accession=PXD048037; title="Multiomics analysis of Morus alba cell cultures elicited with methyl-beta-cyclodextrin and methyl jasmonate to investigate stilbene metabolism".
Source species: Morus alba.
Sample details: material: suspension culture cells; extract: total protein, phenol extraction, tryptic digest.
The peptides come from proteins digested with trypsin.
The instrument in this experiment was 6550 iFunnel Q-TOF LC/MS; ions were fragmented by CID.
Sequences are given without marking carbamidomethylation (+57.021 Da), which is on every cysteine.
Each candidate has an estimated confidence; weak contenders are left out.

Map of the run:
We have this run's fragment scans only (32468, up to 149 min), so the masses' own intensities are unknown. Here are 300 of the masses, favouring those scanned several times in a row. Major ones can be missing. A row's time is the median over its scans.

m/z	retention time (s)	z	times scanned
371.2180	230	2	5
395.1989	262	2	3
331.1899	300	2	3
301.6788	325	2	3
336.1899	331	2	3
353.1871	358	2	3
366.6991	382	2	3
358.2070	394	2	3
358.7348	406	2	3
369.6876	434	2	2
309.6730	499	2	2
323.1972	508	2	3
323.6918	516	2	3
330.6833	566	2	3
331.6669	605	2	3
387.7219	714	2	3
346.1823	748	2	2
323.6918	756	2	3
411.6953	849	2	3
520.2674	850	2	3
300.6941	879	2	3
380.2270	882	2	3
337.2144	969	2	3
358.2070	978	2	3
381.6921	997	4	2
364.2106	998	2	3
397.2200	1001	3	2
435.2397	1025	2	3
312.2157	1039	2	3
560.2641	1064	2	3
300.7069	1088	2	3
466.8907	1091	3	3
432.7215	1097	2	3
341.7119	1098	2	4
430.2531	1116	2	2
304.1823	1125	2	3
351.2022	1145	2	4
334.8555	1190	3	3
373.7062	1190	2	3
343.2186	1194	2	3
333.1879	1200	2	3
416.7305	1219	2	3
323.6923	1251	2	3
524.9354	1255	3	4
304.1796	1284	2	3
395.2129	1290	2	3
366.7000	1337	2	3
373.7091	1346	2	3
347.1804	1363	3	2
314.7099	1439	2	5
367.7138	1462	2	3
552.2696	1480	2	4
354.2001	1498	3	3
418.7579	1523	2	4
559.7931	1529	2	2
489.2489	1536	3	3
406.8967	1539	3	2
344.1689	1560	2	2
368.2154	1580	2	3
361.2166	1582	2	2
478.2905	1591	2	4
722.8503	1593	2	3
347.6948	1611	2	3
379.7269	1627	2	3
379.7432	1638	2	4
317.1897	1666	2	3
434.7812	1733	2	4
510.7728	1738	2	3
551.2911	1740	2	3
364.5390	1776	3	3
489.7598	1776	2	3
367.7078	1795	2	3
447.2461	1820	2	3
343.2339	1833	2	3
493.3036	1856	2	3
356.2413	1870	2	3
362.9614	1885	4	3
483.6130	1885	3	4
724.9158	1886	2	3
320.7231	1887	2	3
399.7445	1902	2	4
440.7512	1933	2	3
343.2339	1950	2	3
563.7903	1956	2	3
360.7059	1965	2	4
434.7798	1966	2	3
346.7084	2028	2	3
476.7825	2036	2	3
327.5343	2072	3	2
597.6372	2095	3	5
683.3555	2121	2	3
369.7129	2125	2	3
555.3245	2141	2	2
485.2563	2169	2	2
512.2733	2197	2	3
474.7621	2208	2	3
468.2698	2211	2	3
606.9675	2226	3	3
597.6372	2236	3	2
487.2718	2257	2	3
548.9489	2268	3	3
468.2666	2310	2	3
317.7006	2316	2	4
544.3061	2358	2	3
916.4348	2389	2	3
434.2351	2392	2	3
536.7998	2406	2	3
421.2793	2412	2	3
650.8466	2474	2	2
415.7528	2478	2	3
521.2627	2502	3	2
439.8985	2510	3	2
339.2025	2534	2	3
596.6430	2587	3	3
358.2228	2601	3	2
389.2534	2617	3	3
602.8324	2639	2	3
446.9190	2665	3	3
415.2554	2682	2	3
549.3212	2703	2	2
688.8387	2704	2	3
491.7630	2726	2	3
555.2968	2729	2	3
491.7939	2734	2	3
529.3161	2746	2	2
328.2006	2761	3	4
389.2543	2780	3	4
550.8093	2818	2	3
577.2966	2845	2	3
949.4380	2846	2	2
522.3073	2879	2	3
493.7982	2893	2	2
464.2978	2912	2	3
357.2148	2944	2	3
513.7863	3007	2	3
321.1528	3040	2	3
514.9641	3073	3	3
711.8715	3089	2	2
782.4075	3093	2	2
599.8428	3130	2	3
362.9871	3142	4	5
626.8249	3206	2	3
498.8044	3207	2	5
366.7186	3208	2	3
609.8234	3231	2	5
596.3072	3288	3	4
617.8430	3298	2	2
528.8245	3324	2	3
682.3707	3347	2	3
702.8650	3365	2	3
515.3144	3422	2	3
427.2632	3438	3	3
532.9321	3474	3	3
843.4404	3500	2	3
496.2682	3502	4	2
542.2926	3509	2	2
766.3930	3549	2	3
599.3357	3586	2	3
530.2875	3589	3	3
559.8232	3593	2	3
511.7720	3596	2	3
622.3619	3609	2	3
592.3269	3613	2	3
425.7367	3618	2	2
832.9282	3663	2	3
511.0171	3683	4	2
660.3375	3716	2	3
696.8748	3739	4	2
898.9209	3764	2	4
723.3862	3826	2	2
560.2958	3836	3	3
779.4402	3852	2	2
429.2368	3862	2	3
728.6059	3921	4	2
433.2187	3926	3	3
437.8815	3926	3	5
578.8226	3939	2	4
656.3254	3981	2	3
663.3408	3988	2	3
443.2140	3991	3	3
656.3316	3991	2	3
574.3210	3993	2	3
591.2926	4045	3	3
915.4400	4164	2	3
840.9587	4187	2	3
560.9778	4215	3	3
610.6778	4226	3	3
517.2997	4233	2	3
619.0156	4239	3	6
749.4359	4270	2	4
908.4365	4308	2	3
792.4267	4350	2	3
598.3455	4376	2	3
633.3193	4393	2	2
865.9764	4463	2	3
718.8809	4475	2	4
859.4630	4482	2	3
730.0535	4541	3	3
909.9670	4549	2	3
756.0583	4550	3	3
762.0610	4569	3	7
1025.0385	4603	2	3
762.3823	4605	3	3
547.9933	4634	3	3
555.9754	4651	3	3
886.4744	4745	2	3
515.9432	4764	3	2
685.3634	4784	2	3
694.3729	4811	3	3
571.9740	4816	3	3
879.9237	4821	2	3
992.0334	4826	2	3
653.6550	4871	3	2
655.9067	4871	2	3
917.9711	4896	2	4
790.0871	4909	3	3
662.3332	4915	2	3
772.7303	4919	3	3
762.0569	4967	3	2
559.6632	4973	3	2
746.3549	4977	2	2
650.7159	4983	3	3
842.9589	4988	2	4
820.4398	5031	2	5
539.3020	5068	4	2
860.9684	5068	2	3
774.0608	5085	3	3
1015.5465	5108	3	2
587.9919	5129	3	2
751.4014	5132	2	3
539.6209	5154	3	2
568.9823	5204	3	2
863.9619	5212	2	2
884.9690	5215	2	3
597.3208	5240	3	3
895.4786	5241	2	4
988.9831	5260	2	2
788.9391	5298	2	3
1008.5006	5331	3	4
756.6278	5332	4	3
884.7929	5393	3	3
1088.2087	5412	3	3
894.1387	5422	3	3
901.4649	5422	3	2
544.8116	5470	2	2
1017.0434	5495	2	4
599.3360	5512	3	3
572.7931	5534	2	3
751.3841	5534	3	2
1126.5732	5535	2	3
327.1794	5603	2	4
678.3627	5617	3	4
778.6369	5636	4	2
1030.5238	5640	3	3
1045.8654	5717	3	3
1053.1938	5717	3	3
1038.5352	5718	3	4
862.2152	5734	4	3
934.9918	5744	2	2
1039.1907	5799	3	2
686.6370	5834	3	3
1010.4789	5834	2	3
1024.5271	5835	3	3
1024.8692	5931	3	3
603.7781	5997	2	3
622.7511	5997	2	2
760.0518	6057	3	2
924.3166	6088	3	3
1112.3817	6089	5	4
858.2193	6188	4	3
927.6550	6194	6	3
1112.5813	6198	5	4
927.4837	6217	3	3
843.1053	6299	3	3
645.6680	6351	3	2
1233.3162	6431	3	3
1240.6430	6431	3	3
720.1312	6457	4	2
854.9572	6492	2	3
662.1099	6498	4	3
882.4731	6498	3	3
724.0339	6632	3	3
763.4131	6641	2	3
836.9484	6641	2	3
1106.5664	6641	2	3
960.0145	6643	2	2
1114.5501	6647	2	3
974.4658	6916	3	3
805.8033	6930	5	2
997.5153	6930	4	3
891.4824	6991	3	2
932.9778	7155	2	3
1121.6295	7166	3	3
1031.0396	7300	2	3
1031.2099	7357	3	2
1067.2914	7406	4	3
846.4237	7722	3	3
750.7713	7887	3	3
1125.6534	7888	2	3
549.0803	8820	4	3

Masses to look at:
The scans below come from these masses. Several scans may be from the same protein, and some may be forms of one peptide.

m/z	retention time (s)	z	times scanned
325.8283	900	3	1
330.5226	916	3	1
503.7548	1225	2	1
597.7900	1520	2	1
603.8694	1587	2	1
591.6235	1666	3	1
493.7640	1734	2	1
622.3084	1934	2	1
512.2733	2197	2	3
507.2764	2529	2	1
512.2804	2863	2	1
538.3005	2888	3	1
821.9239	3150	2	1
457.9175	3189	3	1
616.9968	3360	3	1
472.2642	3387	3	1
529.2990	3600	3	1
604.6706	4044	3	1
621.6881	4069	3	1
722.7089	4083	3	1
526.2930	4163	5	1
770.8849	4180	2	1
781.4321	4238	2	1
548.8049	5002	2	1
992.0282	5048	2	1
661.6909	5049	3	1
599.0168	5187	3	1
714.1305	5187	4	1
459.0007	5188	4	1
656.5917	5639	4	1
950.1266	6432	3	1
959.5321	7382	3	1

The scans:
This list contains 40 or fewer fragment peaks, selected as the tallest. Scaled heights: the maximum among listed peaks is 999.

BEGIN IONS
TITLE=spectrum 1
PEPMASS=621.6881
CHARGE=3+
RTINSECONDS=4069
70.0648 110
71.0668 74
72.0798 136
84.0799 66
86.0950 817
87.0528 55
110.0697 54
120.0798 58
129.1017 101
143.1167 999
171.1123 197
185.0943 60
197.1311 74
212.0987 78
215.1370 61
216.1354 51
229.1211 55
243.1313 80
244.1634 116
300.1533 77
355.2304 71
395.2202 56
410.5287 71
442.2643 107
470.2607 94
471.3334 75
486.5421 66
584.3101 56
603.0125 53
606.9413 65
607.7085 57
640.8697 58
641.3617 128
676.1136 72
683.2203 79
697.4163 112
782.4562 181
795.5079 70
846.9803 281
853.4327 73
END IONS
Potential peptides: {"GIEGIIEIENPNLVKPK": "fairly confident, 90%"}
Source protein: Casein kinase substrate phosphoprotein PP28 domain-containing protein (L484_000432, W9T2I1, Morus notabilis)
Ions assigned:
244.1634	y2 +PK
471.3334	y4 +VK
795.5079	y7 +PNL
640.8697	y11^2+
697.4163	y12^2+ +I
782.4562	y14^2+ +GI
846.9803	y15^2+ +E
171.1123	b2 +GI
300.1533	b3 +E
470.2607	b5 +GI
129.1017	y1-18
355.2304	y3-17
143.1167	a2
442.2643	a5
70.0648	immonium P
72.0798	immonium V
84.0799	immonium K-17
86.0950	immonium L/I

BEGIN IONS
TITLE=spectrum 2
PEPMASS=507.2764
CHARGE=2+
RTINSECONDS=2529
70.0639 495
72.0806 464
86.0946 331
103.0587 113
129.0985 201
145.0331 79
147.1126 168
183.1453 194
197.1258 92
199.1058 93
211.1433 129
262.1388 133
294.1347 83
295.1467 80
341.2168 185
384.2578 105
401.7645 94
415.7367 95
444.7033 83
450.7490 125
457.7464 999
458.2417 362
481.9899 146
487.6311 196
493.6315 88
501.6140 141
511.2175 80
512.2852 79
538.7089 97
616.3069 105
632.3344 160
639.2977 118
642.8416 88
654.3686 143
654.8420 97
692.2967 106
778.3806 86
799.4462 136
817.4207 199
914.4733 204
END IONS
Potential peptides: {"VPIDDVIDK": "fairly confident, 90%"}
Source protein: DUF1421 domain-containing protein (L484_020546, W9S8S3, Morus notabilis)
Ions assigned:
147.1126	y1 +K
262.1388	y2 +D
817.4207	y7
914.4733	y8 +P
457.7464	y8^2+
197.1258	b2 +VP
211.1433	internal-PI
70.0639	immonium P
72.0806	immonium V
86.0946	immonium L/I

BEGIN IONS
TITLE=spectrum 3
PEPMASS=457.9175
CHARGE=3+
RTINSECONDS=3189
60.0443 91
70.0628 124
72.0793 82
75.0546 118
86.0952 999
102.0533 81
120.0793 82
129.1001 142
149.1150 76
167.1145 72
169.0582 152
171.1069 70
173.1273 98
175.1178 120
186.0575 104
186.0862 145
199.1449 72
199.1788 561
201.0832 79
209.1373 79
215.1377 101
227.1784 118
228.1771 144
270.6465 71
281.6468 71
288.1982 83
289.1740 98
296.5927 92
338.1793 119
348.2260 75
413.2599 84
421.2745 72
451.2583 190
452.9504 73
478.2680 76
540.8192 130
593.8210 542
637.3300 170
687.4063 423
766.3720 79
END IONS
Potential peptides: {"GQPPIIEGELYR": "fairly confident, 90%"}
Source protein: CS domain-containing protein (L484_006823, W9RP37, Morus notabilis)
Ions assigned:
175.1178	y1 +R
338.1793	y2 +Y
451.2583	y3 +L
637.3300	y5 +GE
766.3720	y6 +E
593.8210	y10^2+
186.0862	b2 +GQ
281.6468	y4-18^2+
169.0582	b2-17
70.0628	immonium P
86.0952	immonium L/I
102.0533	immonium E

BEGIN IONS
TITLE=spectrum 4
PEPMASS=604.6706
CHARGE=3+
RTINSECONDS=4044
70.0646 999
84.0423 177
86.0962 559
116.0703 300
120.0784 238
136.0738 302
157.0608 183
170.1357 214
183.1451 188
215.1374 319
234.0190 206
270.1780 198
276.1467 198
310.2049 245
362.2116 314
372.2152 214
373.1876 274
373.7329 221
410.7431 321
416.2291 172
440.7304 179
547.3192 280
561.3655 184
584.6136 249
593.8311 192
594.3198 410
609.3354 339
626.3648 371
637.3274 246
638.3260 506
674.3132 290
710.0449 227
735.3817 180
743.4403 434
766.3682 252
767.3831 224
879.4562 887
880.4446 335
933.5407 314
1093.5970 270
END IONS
Potential peptides: {"VGLK(+43.01)GQPPIIEGELYR": "doubtful, 15%", "(+43.01)-VGLKGQPPIIEGELYR": "doubtful, 10%"}
The site of the modification is ambiguous.
Source protein: CS domain-containing protein (L484_006823, W9RP37, Morus notabilis), if the peptide is right
Ions assigned (top candidate):
637.3274	y5
766.3682	y6 +E
879.4562	y7 +I
593.8311	y10^2+ +PPI
270.1780	b3 +VGL
626.3648	b6 +K(+43.01)GQ
362.2116	b7^2+ +P
410.7431	b8^2+ +P
933.5407	b9 +I
609.3354	b6-17
70.0646	immonium P
86.0962	immonium L/I
136.0738	immonium Y

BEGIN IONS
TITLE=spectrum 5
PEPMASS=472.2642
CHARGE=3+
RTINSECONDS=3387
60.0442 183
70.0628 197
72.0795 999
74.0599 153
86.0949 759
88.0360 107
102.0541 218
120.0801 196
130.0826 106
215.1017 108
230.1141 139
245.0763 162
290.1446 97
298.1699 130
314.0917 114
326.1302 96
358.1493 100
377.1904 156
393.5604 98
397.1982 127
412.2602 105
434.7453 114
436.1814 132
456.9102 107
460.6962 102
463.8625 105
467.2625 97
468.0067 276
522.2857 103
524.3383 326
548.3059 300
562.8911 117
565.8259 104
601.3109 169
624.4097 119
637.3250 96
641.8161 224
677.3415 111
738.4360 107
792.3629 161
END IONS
Potential peptides: {"LPSILVDESSVQK": "fairly confident, 90%"}
Source protein: Proteasome subunit alpha type (L484_009634, W9R4F2, Morus notabilis)
Ions assigned:
74.0599	y1^2+ +K
548.3059	y5
677.3415	y6 +E
792.3629	y7 +D
298.1699	b3 +LPS
524.3383	b5 +IL
738.4360	b7 +VD
215.1017	internal-VD
245.0763	internal-DE
60.0442	immonium S
70.0628	immonium P
72.0795	immonium V
86.0949	immonium L/I
102.0541	immonium E

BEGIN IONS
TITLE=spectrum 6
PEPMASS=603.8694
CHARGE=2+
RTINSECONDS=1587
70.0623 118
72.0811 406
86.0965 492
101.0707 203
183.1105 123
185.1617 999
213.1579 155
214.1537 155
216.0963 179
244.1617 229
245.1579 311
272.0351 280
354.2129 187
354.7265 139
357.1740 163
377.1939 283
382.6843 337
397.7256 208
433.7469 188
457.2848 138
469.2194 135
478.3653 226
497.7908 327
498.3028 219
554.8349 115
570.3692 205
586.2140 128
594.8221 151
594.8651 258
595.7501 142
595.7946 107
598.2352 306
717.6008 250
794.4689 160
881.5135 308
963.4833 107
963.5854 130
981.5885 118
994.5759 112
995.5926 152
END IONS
Potential peptides: {"VILSSHLGRPK": "confident, 99%"}
Source protein: Phosphoglycerate kinase (L484_003011, W9R524, Morus notabilis)
Ions assigned:
244.1617	y2 +PK
457.2848	y4 +GR
570.3692	y5 +L
354.2129	y6^2+ +H
794.4689	y7 +S
397.7256	y7^2+
994.5759	y9 +LS
497.7908	y9^2+
213.1579	b2 +VI
963.5854	b9
185.1617	a2
594.8651	parent-18^2+
70.0623	immonium P
72.0811	immonium V
86.0965	immonium L/I

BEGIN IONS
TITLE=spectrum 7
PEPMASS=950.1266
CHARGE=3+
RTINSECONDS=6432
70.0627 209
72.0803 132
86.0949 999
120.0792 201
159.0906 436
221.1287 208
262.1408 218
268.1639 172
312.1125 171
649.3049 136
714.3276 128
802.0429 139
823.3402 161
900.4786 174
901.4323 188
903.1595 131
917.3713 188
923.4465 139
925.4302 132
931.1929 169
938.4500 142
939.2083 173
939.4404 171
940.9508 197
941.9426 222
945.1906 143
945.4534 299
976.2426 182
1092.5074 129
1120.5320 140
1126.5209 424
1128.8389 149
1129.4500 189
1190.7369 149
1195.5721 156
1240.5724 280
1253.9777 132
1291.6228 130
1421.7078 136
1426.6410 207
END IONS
Potential peptides: no peptide assigned

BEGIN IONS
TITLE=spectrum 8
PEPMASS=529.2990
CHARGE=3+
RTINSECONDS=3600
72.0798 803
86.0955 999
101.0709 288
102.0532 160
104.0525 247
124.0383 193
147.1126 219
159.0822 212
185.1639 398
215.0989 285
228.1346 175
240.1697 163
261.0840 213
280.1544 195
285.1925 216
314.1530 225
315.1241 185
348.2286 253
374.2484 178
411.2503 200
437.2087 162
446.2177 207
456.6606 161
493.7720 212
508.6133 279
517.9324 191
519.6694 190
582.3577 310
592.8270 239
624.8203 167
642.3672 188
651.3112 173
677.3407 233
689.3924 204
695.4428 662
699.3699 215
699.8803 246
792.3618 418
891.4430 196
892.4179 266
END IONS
Potential peptides: {"K(+43.01)LPSILVDESSVQK": "doubtful, 35%"}
Source protein: Proteasome subunit alpha type (L484_009634, W9R4F2, Morus notabilis), if the peptide is right
Ions assigned:
147.1126	y1 +K
677.3407	y6
792.3618	y7 +D
891.4430	y8 +V
446.2177	y8^2+
285.1925	b2 +K(+43.01)L
582.3577	b5 +PSI
695.4428	b6 +L
348.2286	b6^2+
699.3699	y13-17^2+
228.1346	internal-VQ
72.0798	immonium V
86.0955	immonium L/I
101.0709	immonium Q
102.0532	immonium E

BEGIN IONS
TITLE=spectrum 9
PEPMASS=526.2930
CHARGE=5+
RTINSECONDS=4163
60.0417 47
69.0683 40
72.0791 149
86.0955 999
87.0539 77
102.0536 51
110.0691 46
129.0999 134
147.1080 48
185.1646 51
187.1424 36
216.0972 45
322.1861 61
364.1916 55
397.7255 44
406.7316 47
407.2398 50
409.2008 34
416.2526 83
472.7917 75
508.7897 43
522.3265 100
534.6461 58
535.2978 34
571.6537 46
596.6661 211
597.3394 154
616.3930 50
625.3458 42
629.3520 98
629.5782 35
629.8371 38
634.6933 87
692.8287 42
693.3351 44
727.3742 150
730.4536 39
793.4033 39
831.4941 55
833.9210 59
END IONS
Potential peptides: {"LAHLYEIGEDKDLSVLTNVELKK": "fairly confident, 90%"}
Source protein: Lysosomal alpha-mannosidase (L484_008686, W9R0K3, Morus notabilis)
Ions assigned:
616.3930	y5
730.4536	y6 +N
831.4941	y7 +T
416.2526	y7^2+
472.7917	y8^2+ +L
522.3265	y9^2+ +V
534.6461	y14^3+
596.6661	y16^3+ +GE
322.1861	b3 +LAH
727.3742	b6 +LYE
364.1916	b6^2+
692.8287	b12^2+
407.2398	y7-18^2+
833.9210	b15-17^2+
216.0972	internal-TN
72.0791	immonium V
86.0955	immonium L/I
87.0539	immonium N
102.0536	immonium E
110.0691	immonium H
693.3351	b12^2+ 13C

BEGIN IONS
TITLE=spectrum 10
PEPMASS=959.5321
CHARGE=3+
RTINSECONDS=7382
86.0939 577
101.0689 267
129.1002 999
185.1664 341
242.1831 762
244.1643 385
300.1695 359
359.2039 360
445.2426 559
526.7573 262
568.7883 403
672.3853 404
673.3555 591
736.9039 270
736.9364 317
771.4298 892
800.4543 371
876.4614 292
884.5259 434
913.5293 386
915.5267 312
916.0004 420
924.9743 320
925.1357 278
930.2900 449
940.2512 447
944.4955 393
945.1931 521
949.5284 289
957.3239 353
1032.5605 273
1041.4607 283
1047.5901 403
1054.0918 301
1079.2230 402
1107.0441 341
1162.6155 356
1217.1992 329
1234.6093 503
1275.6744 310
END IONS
Potential peptides: {"FLK(+43.01)PSVAGFLLQKELDYLVGAVSNPK": "doubtful, 25%"}
Source protein: Phosphoglycerate kinase (L484_003011, W9R524, Morus notabilis), if the peptide is right
Ions assigned:
244.1643	y2 +PK
445.2426	y4 +SN
771.4298	y8
884.5259	y9 +L
1047.5901	y10 +Y
1162.6155	y11 +D
736.9364	b13^2+
915.5267	b16^2+ +ELD

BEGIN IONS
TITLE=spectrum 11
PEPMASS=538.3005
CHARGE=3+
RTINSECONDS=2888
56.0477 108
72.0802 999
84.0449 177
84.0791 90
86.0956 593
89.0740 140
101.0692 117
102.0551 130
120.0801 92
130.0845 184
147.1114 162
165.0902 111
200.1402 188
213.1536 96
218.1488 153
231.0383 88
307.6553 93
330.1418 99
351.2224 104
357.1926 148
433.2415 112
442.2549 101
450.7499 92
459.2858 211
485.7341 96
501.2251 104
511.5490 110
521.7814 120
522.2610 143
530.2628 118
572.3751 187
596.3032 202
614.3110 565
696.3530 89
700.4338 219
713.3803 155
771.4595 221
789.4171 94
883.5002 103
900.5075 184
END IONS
Potential peptides: {"DKQEIVEAQLQLAK": "confident, 99%"}
Source protein: DUF1421 domain-containing protein (L484_020546, W9S8S3, Morus notabilis)
Ions assigned:
147.1114	y1 +K
218.1488	y2 +A
459.2858	y4 +QL
572.3751	y5 +L
700.4338	y6 +Q
771.4595	y7 +A
900.5075	y8 +E
450.7499	y8^2+
501.2251	b4
614.3110	b5 +I
307.6553	b5^2+
713.3803	b6 +V
357.1926	b6^2+
130.0845	y1-17
883.5002	y8-17
442.2549	y8-17^2+
596.3032	b5-18
696.3530	b6-17
72.0802	immonium V
84.0449	immonium E-18
84.0791	immonium K-17
86.0956	immonium L/I
101.0692	immonium Q
102.0551	immonium E

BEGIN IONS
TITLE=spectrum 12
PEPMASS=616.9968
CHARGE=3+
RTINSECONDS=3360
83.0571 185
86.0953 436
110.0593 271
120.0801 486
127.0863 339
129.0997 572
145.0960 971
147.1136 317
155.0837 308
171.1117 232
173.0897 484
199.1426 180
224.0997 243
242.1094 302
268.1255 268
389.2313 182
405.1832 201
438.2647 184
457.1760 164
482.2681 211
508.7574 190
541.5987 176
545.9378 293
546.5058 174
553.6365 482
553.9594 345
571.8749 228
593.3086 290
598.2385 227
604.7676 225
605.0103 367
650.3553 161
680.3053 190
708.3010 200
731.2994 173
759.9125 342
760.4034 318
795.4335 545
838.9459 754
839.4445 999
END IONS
Potential peptides: {"ATSAGLKEQEAINFLEK": "fairly confident, 90%"}
Source protein: Proteasome subunit alpha type-6 (L484_008166, W9SHH6, Morus notabilis)
Ions assigned:
147.1136	y1 +K
650.3553	y5
482.2681	y8^2+ +EAI
759.9125	y13^2+
795.4335	y14^2+ +A
838.9459	y15^2+ +S
173.0897	b2 +AT
155.0837	b2-18
242.1094	b3-18
145.0960	a2
171.1117	internal-GL
86.0953	immonium L/I
120.0801	immonium F
839.4445	y15^2+ 13C

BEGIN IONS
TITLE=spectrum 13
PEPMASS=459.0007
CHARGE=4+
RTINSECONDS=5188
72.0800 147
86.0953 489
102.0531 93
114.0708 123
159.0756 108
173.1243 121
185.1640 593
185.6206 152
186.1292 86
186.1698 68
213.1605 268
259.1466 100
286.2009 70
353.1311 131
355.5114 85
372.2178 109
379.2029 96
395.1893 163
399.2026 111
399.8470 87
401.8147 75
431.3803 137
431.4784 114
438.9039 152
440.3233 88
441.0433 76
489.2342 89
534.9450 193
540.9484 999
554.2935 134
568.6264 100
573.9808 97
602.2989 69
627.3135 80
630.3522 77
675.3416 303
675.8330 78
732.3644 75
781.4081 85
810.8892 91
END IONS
Potential peptides: {"LVASLPDGSVLLLENVR, carrying a calcium ion in place of two protons (+37.947 Da) at an undetermined site": "tentative, 40%"}
Source protein: Phosphoglycerate kinase (L484_003011, W9R524, Morus notabilis), if the peptide is right
Ions assigned:
630.3522	y5
372.2178	y6^2+ +L
675.3416	y12^2+
213.1605	b2 +LV
185.1640	a2
72.0800	immonium V
86.0953	immonium L/I
186.1698	a2 13C

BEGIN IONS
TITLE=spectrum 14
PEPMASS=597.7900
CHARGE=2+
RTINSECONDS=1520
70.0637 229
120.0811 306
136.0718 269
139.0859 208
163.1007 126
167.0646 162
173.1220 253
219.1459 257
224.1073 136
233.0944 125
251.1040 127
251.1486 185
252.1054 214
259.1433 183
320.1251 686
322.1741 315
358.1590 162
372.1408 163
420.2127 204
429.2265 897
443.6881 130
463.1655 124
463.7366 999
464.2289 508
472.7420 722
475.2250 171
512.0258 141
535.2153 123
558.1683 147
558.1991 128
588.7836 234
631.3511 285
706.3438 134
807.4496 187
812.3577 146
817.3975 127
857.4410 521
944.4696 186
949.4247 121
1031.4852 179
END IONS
Potential peptides: {"YSSPEQLTNR": "fairly confident, 90%"}
Source protein: Putative methionine--tRNA ligase (L484_011249, W9RLU8, Morus notabilis)
Ions assigned:
631.3511	y5
857.4410	y7 +PE
429.2265	y7^2+
944.4696	y8 +S
472.7420	y8^2+
251.1040	b2 +YS
463.7366	y8-18^2+
464.2289	y8-17^2+
233.0944	b2-18
320.1251	b3-18
588.7836	parent-18^2+
70.0637	immonium P

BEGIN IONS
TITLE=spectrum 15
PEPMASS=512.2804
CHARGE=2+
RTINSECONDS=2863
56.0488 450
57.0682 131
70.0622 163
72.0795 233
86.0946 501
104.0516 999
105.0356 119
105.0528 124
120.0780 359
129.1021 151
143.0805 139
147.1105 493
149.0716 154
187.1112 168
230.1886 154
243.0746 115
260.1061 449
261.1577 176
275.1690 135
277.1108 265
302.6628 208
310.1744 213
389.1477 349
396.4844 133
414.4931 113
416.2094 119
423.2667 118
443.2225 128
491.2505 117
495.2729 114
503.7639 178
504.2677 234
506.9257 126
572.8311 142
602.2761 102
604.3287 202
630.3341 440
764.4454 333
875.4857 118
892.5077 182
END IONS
Potential peptides: {"MQELVLYK": "confident, 99%"}
Source protein: Uncharacterized calcium-binding protein (L484_024866, W9QWW3, Morus notabilis)
Ions assigned:
147.1105	y1 +K
310.1744	y2 +Y
423.2667	y3 +L
764.4454	y6 +ELV
892.5077	y7 +Q
260.1061	b2 +MQ
389.1477	b3 +E
129.1021	y1-18
875.4857	y7-17
243.0746	b2-17
503.7639	parent-17^2+
72.0795	immonium V
86.0946	immonium L/I
104.0516	immonium M

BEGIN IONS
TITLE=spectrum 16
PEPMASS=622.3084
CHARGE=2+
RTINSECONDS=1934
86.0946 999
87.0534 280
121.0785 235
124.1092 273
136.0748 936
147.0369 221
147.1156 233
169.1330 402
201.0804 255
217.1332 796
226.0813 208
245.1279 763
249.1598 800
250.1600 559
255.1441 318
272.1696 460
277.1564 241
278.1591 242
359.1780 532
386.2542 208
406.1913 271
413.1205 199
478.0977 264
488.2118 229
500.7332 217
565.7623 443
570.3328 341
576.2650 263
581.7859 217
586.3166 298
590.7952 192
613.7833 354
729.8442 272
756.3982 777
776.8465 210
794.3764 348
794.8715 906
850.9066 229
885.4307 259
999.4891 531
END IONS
Potential peptides: {"LMNEGEGQLPR": "confident, 99%"}
Source protein: DUF1421 domain-containing protein (L484_020546, W9S8S3, Morus notabilis)
Ions assigned:
272.1696	y2 +PR
570.3328	y5 +GQL
756.3982	y7 +GE
885.4307	y8 +E
999.4891	y9 +N
565.7623	y10^2+ +M
245.1279	b2 +LM
359.1780	b3 +N
488.2118	b4 +E
255.1441	y2-17
277.1564	y5-17^2+
217.1332	a2
613.7833	parent-17^2+
86.0946	immonium L/I
87.0534	immonium N

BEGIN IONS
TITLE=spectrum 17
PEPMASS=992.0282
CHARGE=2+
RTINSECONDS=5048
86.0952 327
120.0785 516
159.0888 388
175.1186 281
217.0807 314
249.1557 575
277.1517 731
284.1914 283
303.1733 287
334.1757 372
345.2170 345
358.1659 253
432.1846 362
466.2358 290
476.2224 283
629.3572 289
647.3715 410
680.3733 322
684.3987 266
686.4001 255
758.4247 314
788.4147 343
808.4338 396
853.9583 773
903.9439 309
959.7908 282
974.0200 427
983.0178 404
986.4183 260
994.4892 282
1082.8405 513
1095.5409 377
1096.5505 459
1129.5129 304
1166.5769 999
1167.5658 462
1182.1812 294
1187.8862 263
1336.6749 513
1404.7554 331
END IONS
Potential peptides: {"LYLGLSGLATDAQTLYQR": "confident, 99%"}
Source protein: Proteasome subunit beta type-3-A (L484_013374, W9QYY7, Morus notabilis)
Ions assigned:
175.1186	y1 +R
303.1733	y2 +Q
466.2358	y3 +Y
680.3733	y5 +TL
808.4338	y6 +Q
994.4892	y8 +DA
1095.5409	y9 +T
1166.5769	y10 +A
1336.6749	y12 +GL
853.9583	y16^2+
277.1517	b2 +LY
647.3715	b6
1404.7554	b14
788.4147	y15-18^2+
629.3572	b6-18
686.4001	b7-18
249.1557	a2
983.0178	parent-18^2+
217.0807	internal-TD
334.1757	internal-YLG
86.0952	immonium L/I
1096.5505	y9 13C

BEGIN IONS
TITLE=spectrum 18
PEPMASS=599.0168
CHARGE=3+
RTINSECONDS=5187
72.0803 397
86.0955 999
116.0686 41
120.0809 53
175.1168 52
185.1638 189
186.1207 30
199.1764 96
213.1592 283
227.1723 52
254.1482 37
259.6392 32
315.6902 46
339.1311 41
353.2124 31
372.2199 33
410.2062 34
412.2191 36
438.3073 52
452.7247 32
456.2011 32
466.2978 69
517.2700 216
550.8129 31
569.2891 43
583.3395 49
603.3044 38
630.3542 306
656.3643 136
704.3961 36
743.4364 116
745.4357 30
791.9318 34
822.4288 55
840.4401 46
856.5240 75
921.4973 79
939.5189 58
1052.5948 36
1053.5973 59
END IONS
Potential peptides: {"LVASLPDGSVLLLENVR": "confident, 99%"}
Source protein: Phosphoglycerate kinase (L484_003011, W9R524, Morus notabilis)
Ions assigned:
175.1168	y1 +R
517.2700	y4 +ENV
630.3542	y5 +L
743.4364	y6 +L
372.2199	y6^2+
856.5240	y7 +L
656.3643	y12^2+
791.9318	y15^2+ +ASL
213.1592	b2 +LV
840.4401	b9
939.5189	b10 +V
1052.5948	b11 +L
704.3961	y13-17^2+
353.2124	b4-18
466.2978	b5-18
822.4288	b9-18
921.4973	b10-18
185.1638	a2
227.1723	internal-LL
569.2891	internal-PDGSVL
72.0803	immonium V
86.0955	immonium L/I

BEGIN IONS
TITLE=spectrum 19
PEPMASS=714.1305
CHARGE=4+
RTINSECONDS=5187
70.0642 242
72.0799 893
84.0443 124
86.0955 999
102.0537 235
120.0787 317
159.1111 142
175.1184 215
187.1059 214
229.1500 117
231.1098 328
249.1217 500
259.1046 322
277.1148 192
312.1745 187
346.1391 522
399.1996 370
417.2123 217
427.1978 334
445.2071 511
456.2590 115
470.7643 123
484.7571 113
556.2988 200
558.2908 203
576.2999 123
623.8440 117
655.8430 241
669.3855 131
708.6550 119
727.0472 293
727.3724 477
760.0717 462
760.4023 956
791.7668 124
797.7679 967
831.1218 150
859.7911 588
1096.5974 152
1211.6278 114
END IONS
Potential peptides: {"EFSVLVDRPVGGSSIVDGQIELMLHR": "fairly confident, 90%"}
Source protein: Lysosomal alpha-mannosidase (L484_008686, W9R0K3, Morus notabilis)
Ions assigned:
175.1184	y1 +R
312.1745	y2 +H
556.2988	y4 +ML
669.3855	y5 +L
456.2590	y7^2+ +IE
1096.5974	y9 +GQ
1211.6278	y10 +D
655.8430	y11^2+ +V
727.0472	y20^3+
760.0717	y21^3+ +V
797.7679	y22^3+ +L
859.7911	y24^3+ +SV
277.1148	b2 +EF
576.2999	b5 +SVL
259.1046	b2-18
346.1391	b3-18
445.2071	b4-18
558.2908	b5-18
102.0537	a1
249.1217	a2
159.1111	internal-SV-28
187.1059	internal-SV
70.0642	immonium P
72.0799	immonium V
84.0443	immonium E-18
86.0955	immonium L/I
120.0787	immonium F
760.4023	y21^3+ 13C

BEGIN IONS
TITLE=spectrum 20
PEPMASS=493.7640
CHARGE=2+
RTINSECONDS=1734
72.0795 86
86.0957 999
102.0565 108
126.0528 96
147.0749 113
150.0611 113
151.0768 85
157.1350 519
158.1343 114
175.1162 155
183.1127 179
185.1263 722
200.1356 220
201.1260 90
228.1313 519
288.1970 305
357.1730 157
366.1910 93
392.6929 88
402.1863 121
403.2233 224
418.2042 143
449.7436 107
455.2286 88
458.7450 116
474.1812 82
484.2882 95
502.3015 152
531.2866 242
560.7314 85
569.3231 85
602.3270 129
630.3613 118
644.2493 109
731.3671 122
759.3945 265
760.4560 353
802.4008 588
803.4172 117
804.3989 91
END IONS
Potential peptides: {"ALAEALNER": "fairly confident, 90%"}
Source protein: Uncharacterized protein (L484_015202, W9SDN8, Morus notabilis)
Ions assigned:
175.1162	y1 +R
418.2042	y3 +NE
531.2866	y4 +L
602.3270	y5 +A
731.3671	y6 +E
366.1910	y6^2+
802.4008	y7 +A
185.1263	b2 +AL
569.3231	b6
449.7436	y8-17^2+
157.1350	a2
228.1313	internal-LN
357.1730	internal-LNE
86.0957	immonium L/I

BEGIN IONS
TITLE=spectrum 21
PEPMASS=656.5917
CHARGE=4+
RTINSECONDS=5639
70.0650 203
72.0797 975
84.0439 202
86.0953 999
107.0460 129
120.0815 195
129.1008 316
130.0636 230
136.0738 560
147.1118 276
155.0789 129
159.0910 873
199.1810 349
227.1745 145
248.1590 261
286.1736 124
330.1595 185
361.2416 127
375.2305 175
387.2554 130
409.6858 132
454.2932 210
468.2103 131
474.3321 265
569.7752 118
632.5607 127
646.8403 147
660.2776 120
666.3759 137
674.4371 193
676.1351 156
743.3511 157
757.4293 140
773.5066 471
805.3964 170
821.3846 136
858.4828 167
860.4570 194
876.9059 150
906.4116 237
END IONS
Potential peptides: {"SIKPDDSYWSIEDQSVVSILLTK": "fairly confident, 90%"}
Source protein: CS domain-containing protein (L484_006823, W9RP37, Morus notabilis)
Ions assigned:
147.1118	y1 +K
248.1590	y2 +T
361.2416	y3 +L
674.4371	y6 +SIL
773.5066	y7 +V
387.2554	y7^2+
666.3759	y12^2+
743.3511	b7
906.4116	b8 +Y
129.1008	y1-18
757.4293	y14-18^2+
199.1810	internal-IL-28
227.1745	internal-IL
286.1736	internal-SVV
70.0650	immonium P
72.0797	immonium V
84.0439	immonium E-18
86.0953	immonium L/I
136.0738	immonium Y
159.0910	immonium W

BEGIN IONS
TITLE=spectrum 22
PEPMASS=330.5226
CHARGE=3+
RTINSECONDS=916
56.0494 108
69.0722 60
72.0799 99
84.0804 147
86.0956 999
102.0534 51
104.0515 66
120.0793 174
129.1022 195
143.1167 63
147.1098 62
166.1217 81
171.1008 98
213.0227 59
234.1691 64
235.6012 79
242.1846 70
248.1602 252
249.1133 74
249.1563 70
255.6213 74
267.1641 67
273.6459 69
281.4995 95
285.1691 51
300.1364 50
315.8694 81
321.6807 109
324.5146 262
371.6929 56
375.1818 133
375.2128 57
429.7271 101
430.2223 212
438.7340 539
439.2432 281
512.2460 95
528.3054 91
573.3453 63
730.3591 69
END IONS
Potential peptides: {"IKIEEETK": "leaning, 80%"}
Source protein: CS domain-containing protein (L484_006823, W9RP37, Morus notabilis), if the peptide is right
Ions assigned:
248.1602	y2 +TK
438.7340	y7^2+
242.1846	b2 +IK
129.1022	y1-18
730.3591	y6-18
429.7271	y7-18^2+
430.2223	y7-17^2+
324.5146	parent-18^3+
84.0804	immonium K-17
86.0956	immonium L/I
102.0534	immonium E

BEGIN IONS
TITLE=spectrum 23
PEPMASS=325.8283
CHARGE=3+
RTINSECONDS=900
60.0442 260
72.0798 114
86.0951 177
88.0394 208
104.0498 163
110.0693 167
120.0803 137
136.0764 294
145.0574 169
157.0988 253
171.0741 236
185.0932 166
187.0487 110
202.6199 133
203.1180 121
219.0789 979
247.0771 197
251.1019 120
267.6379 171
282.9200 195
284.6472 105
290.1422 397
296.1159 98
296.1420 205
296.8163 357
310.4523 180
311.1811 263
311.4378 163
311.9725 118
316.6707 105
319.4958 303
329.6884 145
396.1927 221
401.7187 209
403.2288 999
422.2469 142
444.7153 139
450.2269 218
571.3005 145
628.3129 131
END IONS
Potential peptides: {"SPYGVMHGK": "fairly confident, 95%"}
Source protein: anthranilate synthase (L484_019289, W9RRJ0, Morus notabilis)
Ions assigned:
571.3005	y5
628.3129	y6 +G
396.1927	y7^2+ +Y
444.7153	y8^2+ +P
296.8163	y8^3+
185.0932	b2 +SP
60.0442	a1
157.0988	a2
72.0798	immonium V
104.0498	immonium M
110.0693	immonium H
136.0764	immonium Y

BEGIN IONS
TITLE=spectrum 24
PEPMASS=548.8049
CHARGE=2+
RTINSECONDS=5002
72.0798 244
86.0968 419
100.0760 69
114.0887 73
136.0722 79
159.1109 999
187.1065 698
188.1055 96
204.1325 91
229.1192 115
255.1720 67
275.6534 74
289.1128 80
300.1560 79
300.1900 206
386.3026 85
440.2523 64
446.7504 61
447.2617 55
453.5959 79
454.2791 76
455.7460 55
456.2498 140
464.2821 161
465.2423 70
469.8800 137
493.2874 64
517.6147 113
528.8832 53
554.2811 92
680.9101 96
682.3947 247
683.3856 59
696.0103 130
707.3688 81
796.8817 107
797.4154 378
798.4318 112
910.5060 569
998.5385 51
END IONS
Potential peptides: {"SVLDAFFLGK": "confident, 99%"}
Source protein: Uncharacterized protein (L484_015202, W9SDN8, Morus notabilis)
Ions assigned:
204.1325	y2 +GK
464.2821	y4 +FL
682.3947	y6 +AF
797.4154	y7 +D
910.5060	y8 +L
455.7460	y8^2+
187.1065	b2 +SV
300.1900	b3 +L
447.2617	y4-17
446.7504	y8-18^2+
159.1109	a2
229.1192	internal-LD
300.1560	internal-LDA
72.0798	immonium V
86.0968	immonium L/I

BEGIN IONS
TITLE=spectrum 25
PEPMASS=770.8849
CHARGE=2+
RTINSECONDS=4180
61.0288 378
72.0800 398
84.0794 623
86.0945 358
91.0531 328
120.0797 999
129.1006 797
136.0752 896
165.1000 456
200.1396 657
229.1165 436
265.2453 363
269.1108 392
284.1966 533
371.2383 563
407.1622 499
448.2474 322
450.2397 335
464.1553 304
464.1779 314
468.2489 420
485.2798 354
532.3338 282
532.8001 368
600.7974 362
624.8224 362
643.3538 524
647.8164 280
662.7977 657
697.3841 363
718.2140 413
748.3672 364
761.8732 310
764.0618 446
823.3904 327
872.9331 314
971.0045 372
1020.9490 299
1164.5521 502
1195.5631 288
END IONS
Potential peptides: {"DLFGSDSFSVNPVR isolated at M+1": "tentative, 50%"}
Source protein: Uncharacterized calcium-binding protein (L484_024866, W9QWW3, Morus notabilis), if the peptide is right
Ions assigned:
371.2383	y3 +PVR
485.2798	y4 +N
1164.5521	y11
229.1165	b2 +DL
468.2489	y4-17
647.8164	y12-17^2+
761.8732	parent-17^2+
72.0800	immonium V
86.0945	immonium L/I
120.0797	immonium F

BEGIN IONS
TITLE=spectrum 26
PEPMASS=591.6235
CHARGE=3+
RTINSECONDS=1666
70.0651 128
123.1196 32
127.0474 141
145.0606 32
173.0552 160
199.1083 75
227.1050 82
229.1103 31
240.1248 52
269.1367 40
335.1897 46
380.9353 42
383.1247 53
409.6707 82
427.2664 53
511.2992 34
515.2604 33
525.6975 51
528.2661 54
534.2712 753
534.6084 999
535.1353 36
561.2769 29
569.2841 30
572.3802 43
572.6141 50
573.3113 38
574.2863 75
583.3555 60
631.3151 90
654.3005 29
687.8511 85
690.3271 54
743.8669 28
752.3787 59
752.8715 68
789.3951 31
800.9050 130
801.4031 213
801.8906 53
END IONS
Potential peptides: {"GDPEIDTQKVEPETSK": "confident, 99%"}
Source protein: CS domain-containing protein (L484_006823, W9RP37, Morus notabilis)
Ions assigned:
335.1897	y3 +TSK
561.2769	y5 +PE
690.3271	y6 +E
789.3951	y7 +V
631.3151	y11^2+
687.8511	y12^2+ +I
752.3787	y13^2+ +E
800.9050	y14^2+ +P
534.2712	y14^3+
572.6141	y15^3+ +D
173.0552	b2 +GD
743.8669	y13-17^2+
145.0606	a2
70.0651	immonium P
534.6084	y14^3+ 13C
801.4031	y14^2+ 13C

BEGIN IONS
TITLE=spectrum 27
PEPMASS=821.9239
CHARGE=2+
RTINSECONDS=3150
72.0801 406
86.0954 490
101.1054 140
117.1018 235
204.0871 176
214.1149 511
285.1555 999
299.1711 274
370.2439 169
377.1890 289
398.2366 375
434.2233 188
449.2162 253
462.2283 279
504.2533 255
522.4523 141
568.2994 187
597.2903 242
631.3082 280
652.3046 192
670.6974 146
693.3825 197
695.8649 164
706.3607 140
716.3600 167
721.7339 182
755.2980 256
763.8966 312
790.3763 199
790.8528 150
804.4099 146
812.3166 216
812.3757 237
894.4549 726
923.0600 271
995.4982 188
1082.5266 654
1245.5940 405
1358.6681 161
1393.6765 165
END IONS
Potential peptides: {"VNALYSTPSIYTDAK": "leaning, 80%", "VNALYSTPSLYTDAK": "doubtful, 15%"}
Mass alone cannot separate the I and L versions.
Source protein: Lysosomal alpha-mannosidase (L484_008686, W9R0K3, Morus notabilis)
Ions assigned (top candidate):
434.2233	y4
597.2903	y5 +Y
894.4549	y8 +PSI
995.4982	y9 +T
1082.5266	y10 +S
1245.5940	y11 +Y
1358.6681	y12 +L
214.1149	b2 +VN
285.1555	b3 +A
398.2366	b4 +L
706.3607	y13-18^2+
631.3082	b6-17
370.2439	a4
299.1711	internal-NAL
72.0801	immonium V
86.0954	immonium L/I
101.1054	immonium K

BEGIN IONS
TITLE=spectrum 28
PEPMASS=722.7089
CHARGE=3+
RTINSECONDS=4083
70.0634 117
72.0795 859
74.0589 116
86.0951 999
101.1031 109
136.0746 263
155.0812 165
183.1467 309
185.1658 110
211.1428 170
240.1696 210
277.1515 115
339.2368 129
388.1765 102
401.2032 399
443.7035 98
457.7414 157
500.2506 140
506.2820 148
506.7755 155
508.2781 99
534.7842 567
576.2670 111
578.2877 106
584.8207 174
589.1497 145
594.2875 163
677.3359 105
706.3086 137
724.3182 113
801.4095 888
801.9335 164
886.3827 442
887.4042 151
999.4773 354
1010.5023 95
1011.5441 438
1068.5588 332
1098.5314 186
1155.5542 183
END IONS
Potential peptides: {"EHVEVEYIVGPIPINDGTGK": "fairly confident, 90%"}
Source protein: Lysosomal alpha-mannosidase (L484_008686, W9R0K3, Morus notabilis)
Ions assigned:
74.0589	y1^2+ +K
801.4095	y8
401.2032	y8^2+
1011.5441	y10 +PI
506.2820	y10^2+
1068.5588	y11 +G
534.7842	y11^2+
594.2875	b5
886.3827	b7 +EY
443.7035	b7^2+
999.4773	b8 +I
500.2506	b8^2+
1098.5314	b9 +V
1155.5542	b10 +G
578.2877	b10^2+
1010.5023	b19^2+
576.2670	b5-18
155.0812	internal-GP
183.1467	internal-PI-28
211.1428	internal-PI
277.1515	internal-YI
70.0634	immonium P
72.0795	immonium V
86.0951	immonium L/I
136.0746	immonium Y

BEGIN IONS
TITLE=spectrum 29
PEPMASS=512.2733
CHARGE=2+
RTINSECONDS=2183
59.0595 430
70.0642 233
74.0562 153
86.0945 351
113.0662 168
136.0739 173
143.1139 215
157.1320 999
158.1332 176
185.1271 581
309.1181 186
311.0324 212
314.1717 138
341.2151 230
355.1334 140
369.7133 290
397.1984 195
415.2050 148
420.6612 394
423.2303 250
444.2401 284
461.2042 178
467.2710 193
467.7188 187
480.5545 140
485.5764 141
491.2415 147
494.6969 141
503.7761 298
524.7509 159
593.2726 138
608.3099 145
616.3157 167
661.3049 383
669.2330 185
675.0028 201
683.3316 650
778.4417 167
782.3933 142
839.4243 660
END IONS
Potential peptides: {"AIGVSNFSTK": "fairly confident, 90%"}
Source protein: a variant or close relative of Putative NAD(P)H-dependent oxidoreductase 1 (L484_012247, W9RMY9, Morus notabilis)
Ions assigned:
683.3316	y6
782.3933	y7 +V
839.4243	y8 +G
185.1271	b2 +AI
341.2151	b4 +GV
157.1320	a2
86.0945	immonium L/I
158.1332	a2 13C

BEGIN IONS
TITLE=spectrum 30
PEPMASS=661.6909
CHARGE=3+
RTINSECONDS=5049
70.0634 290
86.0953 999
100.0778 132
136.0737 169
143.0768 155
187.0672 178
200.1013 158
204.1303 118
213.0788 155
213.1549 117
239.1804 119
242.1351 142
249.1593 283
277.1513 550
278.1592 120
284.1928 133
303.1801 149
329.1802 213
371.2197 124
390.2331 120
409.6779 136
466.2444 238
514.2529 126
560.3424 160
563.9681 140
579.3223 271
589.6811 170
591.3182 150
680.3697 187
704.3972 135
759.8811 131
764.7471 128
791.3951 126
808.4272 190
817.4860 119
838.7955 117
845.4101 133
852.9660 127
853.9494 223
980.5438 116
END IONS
The same neutral mass as scan 17, in a different charge state and at about the same time. The peaks in common include that scan's b2, y2, y3, y5, y6 and y16^2+.
Potential peptides: {"LYLGLSGLATDAQTLYQR": "confident, 99%"}
Source protein: Proteasome subunit beta type-3-A (L484_013374, W9QYY7, Morus notabilis)
Ions assigned:
303.1801	y2 +QR
466.2444	y3 +Y
579.3223	y4 +L
680.3697	y5 +T
808.4272	y6 +Q
853.9494	y16^2+
277.1513	b2 +LY
390.2331	b3 +L
560.3424	b5 +GL
704.3972	b7 +SG
817.4860	b8 +L
791.3951	y6-17
249.1593	a2
200.1013	internal-AQ
329.1802	internal-SGLA
86.0953	immonium L/I
136.0737	immonium Y

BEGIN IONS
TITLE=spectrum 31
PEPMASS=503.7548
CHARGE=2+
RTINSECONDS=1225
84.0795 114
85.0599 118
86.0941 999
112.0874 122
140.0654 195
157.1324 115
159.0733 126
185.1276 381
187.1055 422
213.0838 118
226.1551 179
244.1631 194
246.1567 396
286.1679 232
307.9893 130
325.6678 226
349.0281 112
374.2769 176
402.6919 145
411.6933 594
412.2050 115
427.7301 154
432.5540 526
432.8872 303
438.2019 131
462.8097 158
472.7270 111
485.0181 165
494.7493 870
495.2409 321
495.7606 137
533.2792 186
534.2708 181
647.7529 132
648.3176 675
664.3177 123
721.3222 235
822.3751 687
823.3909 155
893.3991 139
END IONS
Potential peptides: {"LATGMTADAR": "confident, 99%"}
Source protein: Proteasome subunit alpha type-6 (L484_008166, W9SHH6, Morus notabilis)
Ions assigned:
246.1567	y2 +AR
664.3177	y6
721.3222	y7 +G
822.3751	y8 +T
411.6933	y8^2+
893.3991	y9 +A
185.1276	b2 +LA
402.6919	y8-18^2+
438.2019	y9-18^2+
157.1324	a2
494.7493	parent-18^2+
495.2409	parent-17^2+
86.0941	immonium L/I
112.0874	immonium R-17

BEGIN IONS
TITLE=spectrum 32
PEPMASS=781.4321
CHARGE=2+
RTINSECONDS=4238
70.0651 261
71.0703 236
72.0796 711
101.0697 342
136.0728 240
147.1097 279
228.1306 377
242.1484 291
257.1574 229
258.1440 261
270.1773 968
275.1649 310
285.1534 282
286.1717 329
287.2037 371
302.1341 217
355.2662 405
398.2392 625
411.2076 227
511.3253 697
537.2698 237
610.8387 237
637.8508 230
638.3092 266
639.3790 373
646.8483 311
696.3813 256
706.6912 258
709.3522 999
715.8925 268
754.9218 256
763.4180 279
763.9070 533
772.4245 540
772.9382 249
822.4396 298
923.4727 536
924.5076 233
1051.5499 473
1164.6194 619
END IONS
Potential peptides: {"LGVQLQTIATDFQK": "confident, 99%"}
Source protein: Proteasome subunit beta type-3-A (L484_013374, W9QYY7, Morus notabilis)
Ions assigned:
537.2698	y4
638.3092	y5 +T
709.3522	y6 +A
822.4396	y7 +I
923.4727	y8 +T
1051.5499	y9 +Q
1164.6194	y10 +L
646.8483	y11^2+ +Q
696.3813	y12^2+ +V
270.1773	b3 +LGV
398.2392	b4 +Q
511.3253	b5 +L
639.3790	b6 +Q
258.1440	y2-17
637.8508	y11-18^2+
715.8925	y13-18^2+
772.4245	parent-18^2+
242.1484	internal-QL
285.1534	internal-GVQ
72.0796	immonium V
101.0697	immonium Q

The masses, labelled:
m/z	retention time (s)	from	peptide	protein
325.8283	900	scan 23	SPYGVMHGK	anthranilate synthase (W9RRJ0)
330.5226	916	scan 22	IKIEEETK (uncertain)	CS domain-containing protein (W9RP37), if the peptide is right
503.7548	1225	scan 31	LATGMTADAR	Proteasome subunit alpha type-6 (W9SHH6)
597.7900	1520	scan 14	YSSPEQLTNR	Putative methionine--tRNA ligase (W9RLU8)
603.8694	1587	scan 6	VILSSHLGRPK	Phosphoglycerate kinase (W9R524)
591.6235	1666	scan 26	GDPEIDTQKVEPETSK	CS domain-containing protein (W9RP37)
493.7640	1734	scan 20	ALAEALNER	Uncharacterized protein (W9SDN8)
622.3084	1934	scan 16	LMNEGEGQLPR	DUF1421 domain-containing protein (W9S8S3)
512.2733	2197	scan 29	AIGVSNFSTK	a variant or close relative of Putative NAD(P)H-dependent oxidoreductase 1 (W9RMY9)
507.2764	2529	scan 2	VPIDDVIDK	DUF1421 domain-containing protein (W9S8S3)
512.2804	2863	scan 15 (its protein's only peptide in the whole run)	MQELVLYK	Uncharacterized calcium-binding protein (W9QWW3) (rests on one peptide)
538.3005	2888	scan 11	DKQEIVEAQLQLAK	DUF1421 domain-containing protein (W9S8S3)
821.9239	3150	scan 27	VNALYSTPSIYTDAK (I or L uncertain)	Lysosomal alpha-mannosidase (W9R0K3)
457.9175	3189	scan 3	GQPPIIEGELYR	CS domain-containing protein (W9RP37)
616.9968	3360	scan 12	ATSAGLKEQEAINFLEK	Proteasome subunit alpha type-6 (W9SHH6)
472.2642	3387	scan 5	LPSILVDESSVQK	Proteasome subunit alpha type (W9R4F2)
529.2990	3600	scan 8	K(+43.01)LPSILVDESSVQK (only a guess)	Proteasome subunit alpha type (W9R4F2), if the peptide is right
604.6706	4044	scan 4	VGLK(+43.01)GQPPIIEGELYR (only a guess)	CS domain-containing protein (W9RP37), if the peptide is right
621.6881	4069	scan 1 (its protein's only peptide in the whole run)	GIEGIIEIENPNLVKPK	Casein kinase substrate phosphoprotein PP28 domain-containing protein (W9T2I1) (rests on one peptide)
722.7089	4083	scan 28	EHVEVEYIVGPIPINDGTGK	Lysosomal alpha-mannosidase (W9R0K3)
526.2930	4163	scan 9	LAHLYEIGEDKDLSVLTNVELKK	Lysosomal alpha-mannosidase (W9R0K3)
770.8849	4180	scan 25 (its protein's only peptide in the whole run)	DLFGSDSFSVNPVR isolated at M+1 (uncertain)	Uncharacterized calcium-binding protein (W9QWW3), if the peptide is right (rests on one peptide)
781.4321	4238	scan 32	LGVQLQTIATDFQK	Proteasome subunit beta type-3-A (W9QYY7)
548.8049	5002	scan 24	SVLDAFFLGK	Uncharacterized protein (W9SDN8)
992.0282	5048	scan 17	LYLGLSGLATDAQTLYQR	Proteasome subunit beta type-3-A (W9QYY7)
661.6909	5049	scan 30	LYLGLSGLATDAQTLYQR	Proteasome subunit beta type-3-A (W9QYY7)
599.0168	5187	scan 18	LVASLPDGSVLLLENVR	Phosphoglycerate kinase (W9R524)
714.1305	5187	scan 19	EFSVLVDRPVGGSSIVDGQIELMLHR	Lysosomal alpha-mannosidase (W9R0K3)
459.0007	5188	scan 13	LVASLPDGSVLLLENVR and a calcium ion in place of two protons (+37.947 Da), position not fixed by the fragments (only a guess)	Phosphoglycerate kinase (W9R524), if the peptide is right
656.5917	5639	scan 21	SIKPDDSYWSIEDQSVVSILLTK	CS domain-containing protein (W9RP37)
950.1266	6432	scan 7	unknown	-
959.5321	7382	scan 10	FLK(+43.01)PSVAGFLLQKELDYLVGAVSNPK (only a guess)	Phosphoglycerate kinase (W9R524), if the peptide is right

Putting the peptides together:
- Scans 2, 11 and 16: 3 peptides of DUF1421 domain-containing protein (L484_020546, W9S8S3, Morus notabilis). These scans cover residues 211-224, 534-542 and 576-586 of its 591 residues.
- Scans 3, 21 and 26: 3 peptides of CS domain-containing protein (L484_006823, W9RP37, Morus notabilis). These scans cover residues 192-226 and 239-254 of its 310 residues. Scans 4 and 22 may belong here too.
- Scans 6 and 18: 2 peptides of Phosphoglycerate kinase (L484_003011, W9R524, Morus notabilis). These scans cover residues 131-141 and 178-194 of its 478 residues. Scans 10 and 13 may belong here too.
- Scans 9, 19, 27 and 28: 4 peptides of Lysosomal alpha-mannosidase (L484_008686, W9R0K3, Morus notabilis). These scans cover residues 231-245, 585-604, 667-692 and 800-822 of its 901 residues.
- Scans 12 and 31: 2 peptides of Proteasome subunit alpha type-6 (L484_008166, W9SHH6, Morus notabilis). These scans cover residues 132-141 and 218-234 of its 299 residues.
- Scans 17, 30 and 32: 2 peptides of Proteasome subunit beta type-3-A (L484_013374, W9QYY7, Morus notabilis). These scans cover residues 28-41 and 49-66 of its 693 residues.
- Scans 20 and 24: 2 peptides of Uncharacterized protein (L484_015202, W9SDN8, Morus notabilis). These scans cover residues 81-99 of its 311 residues.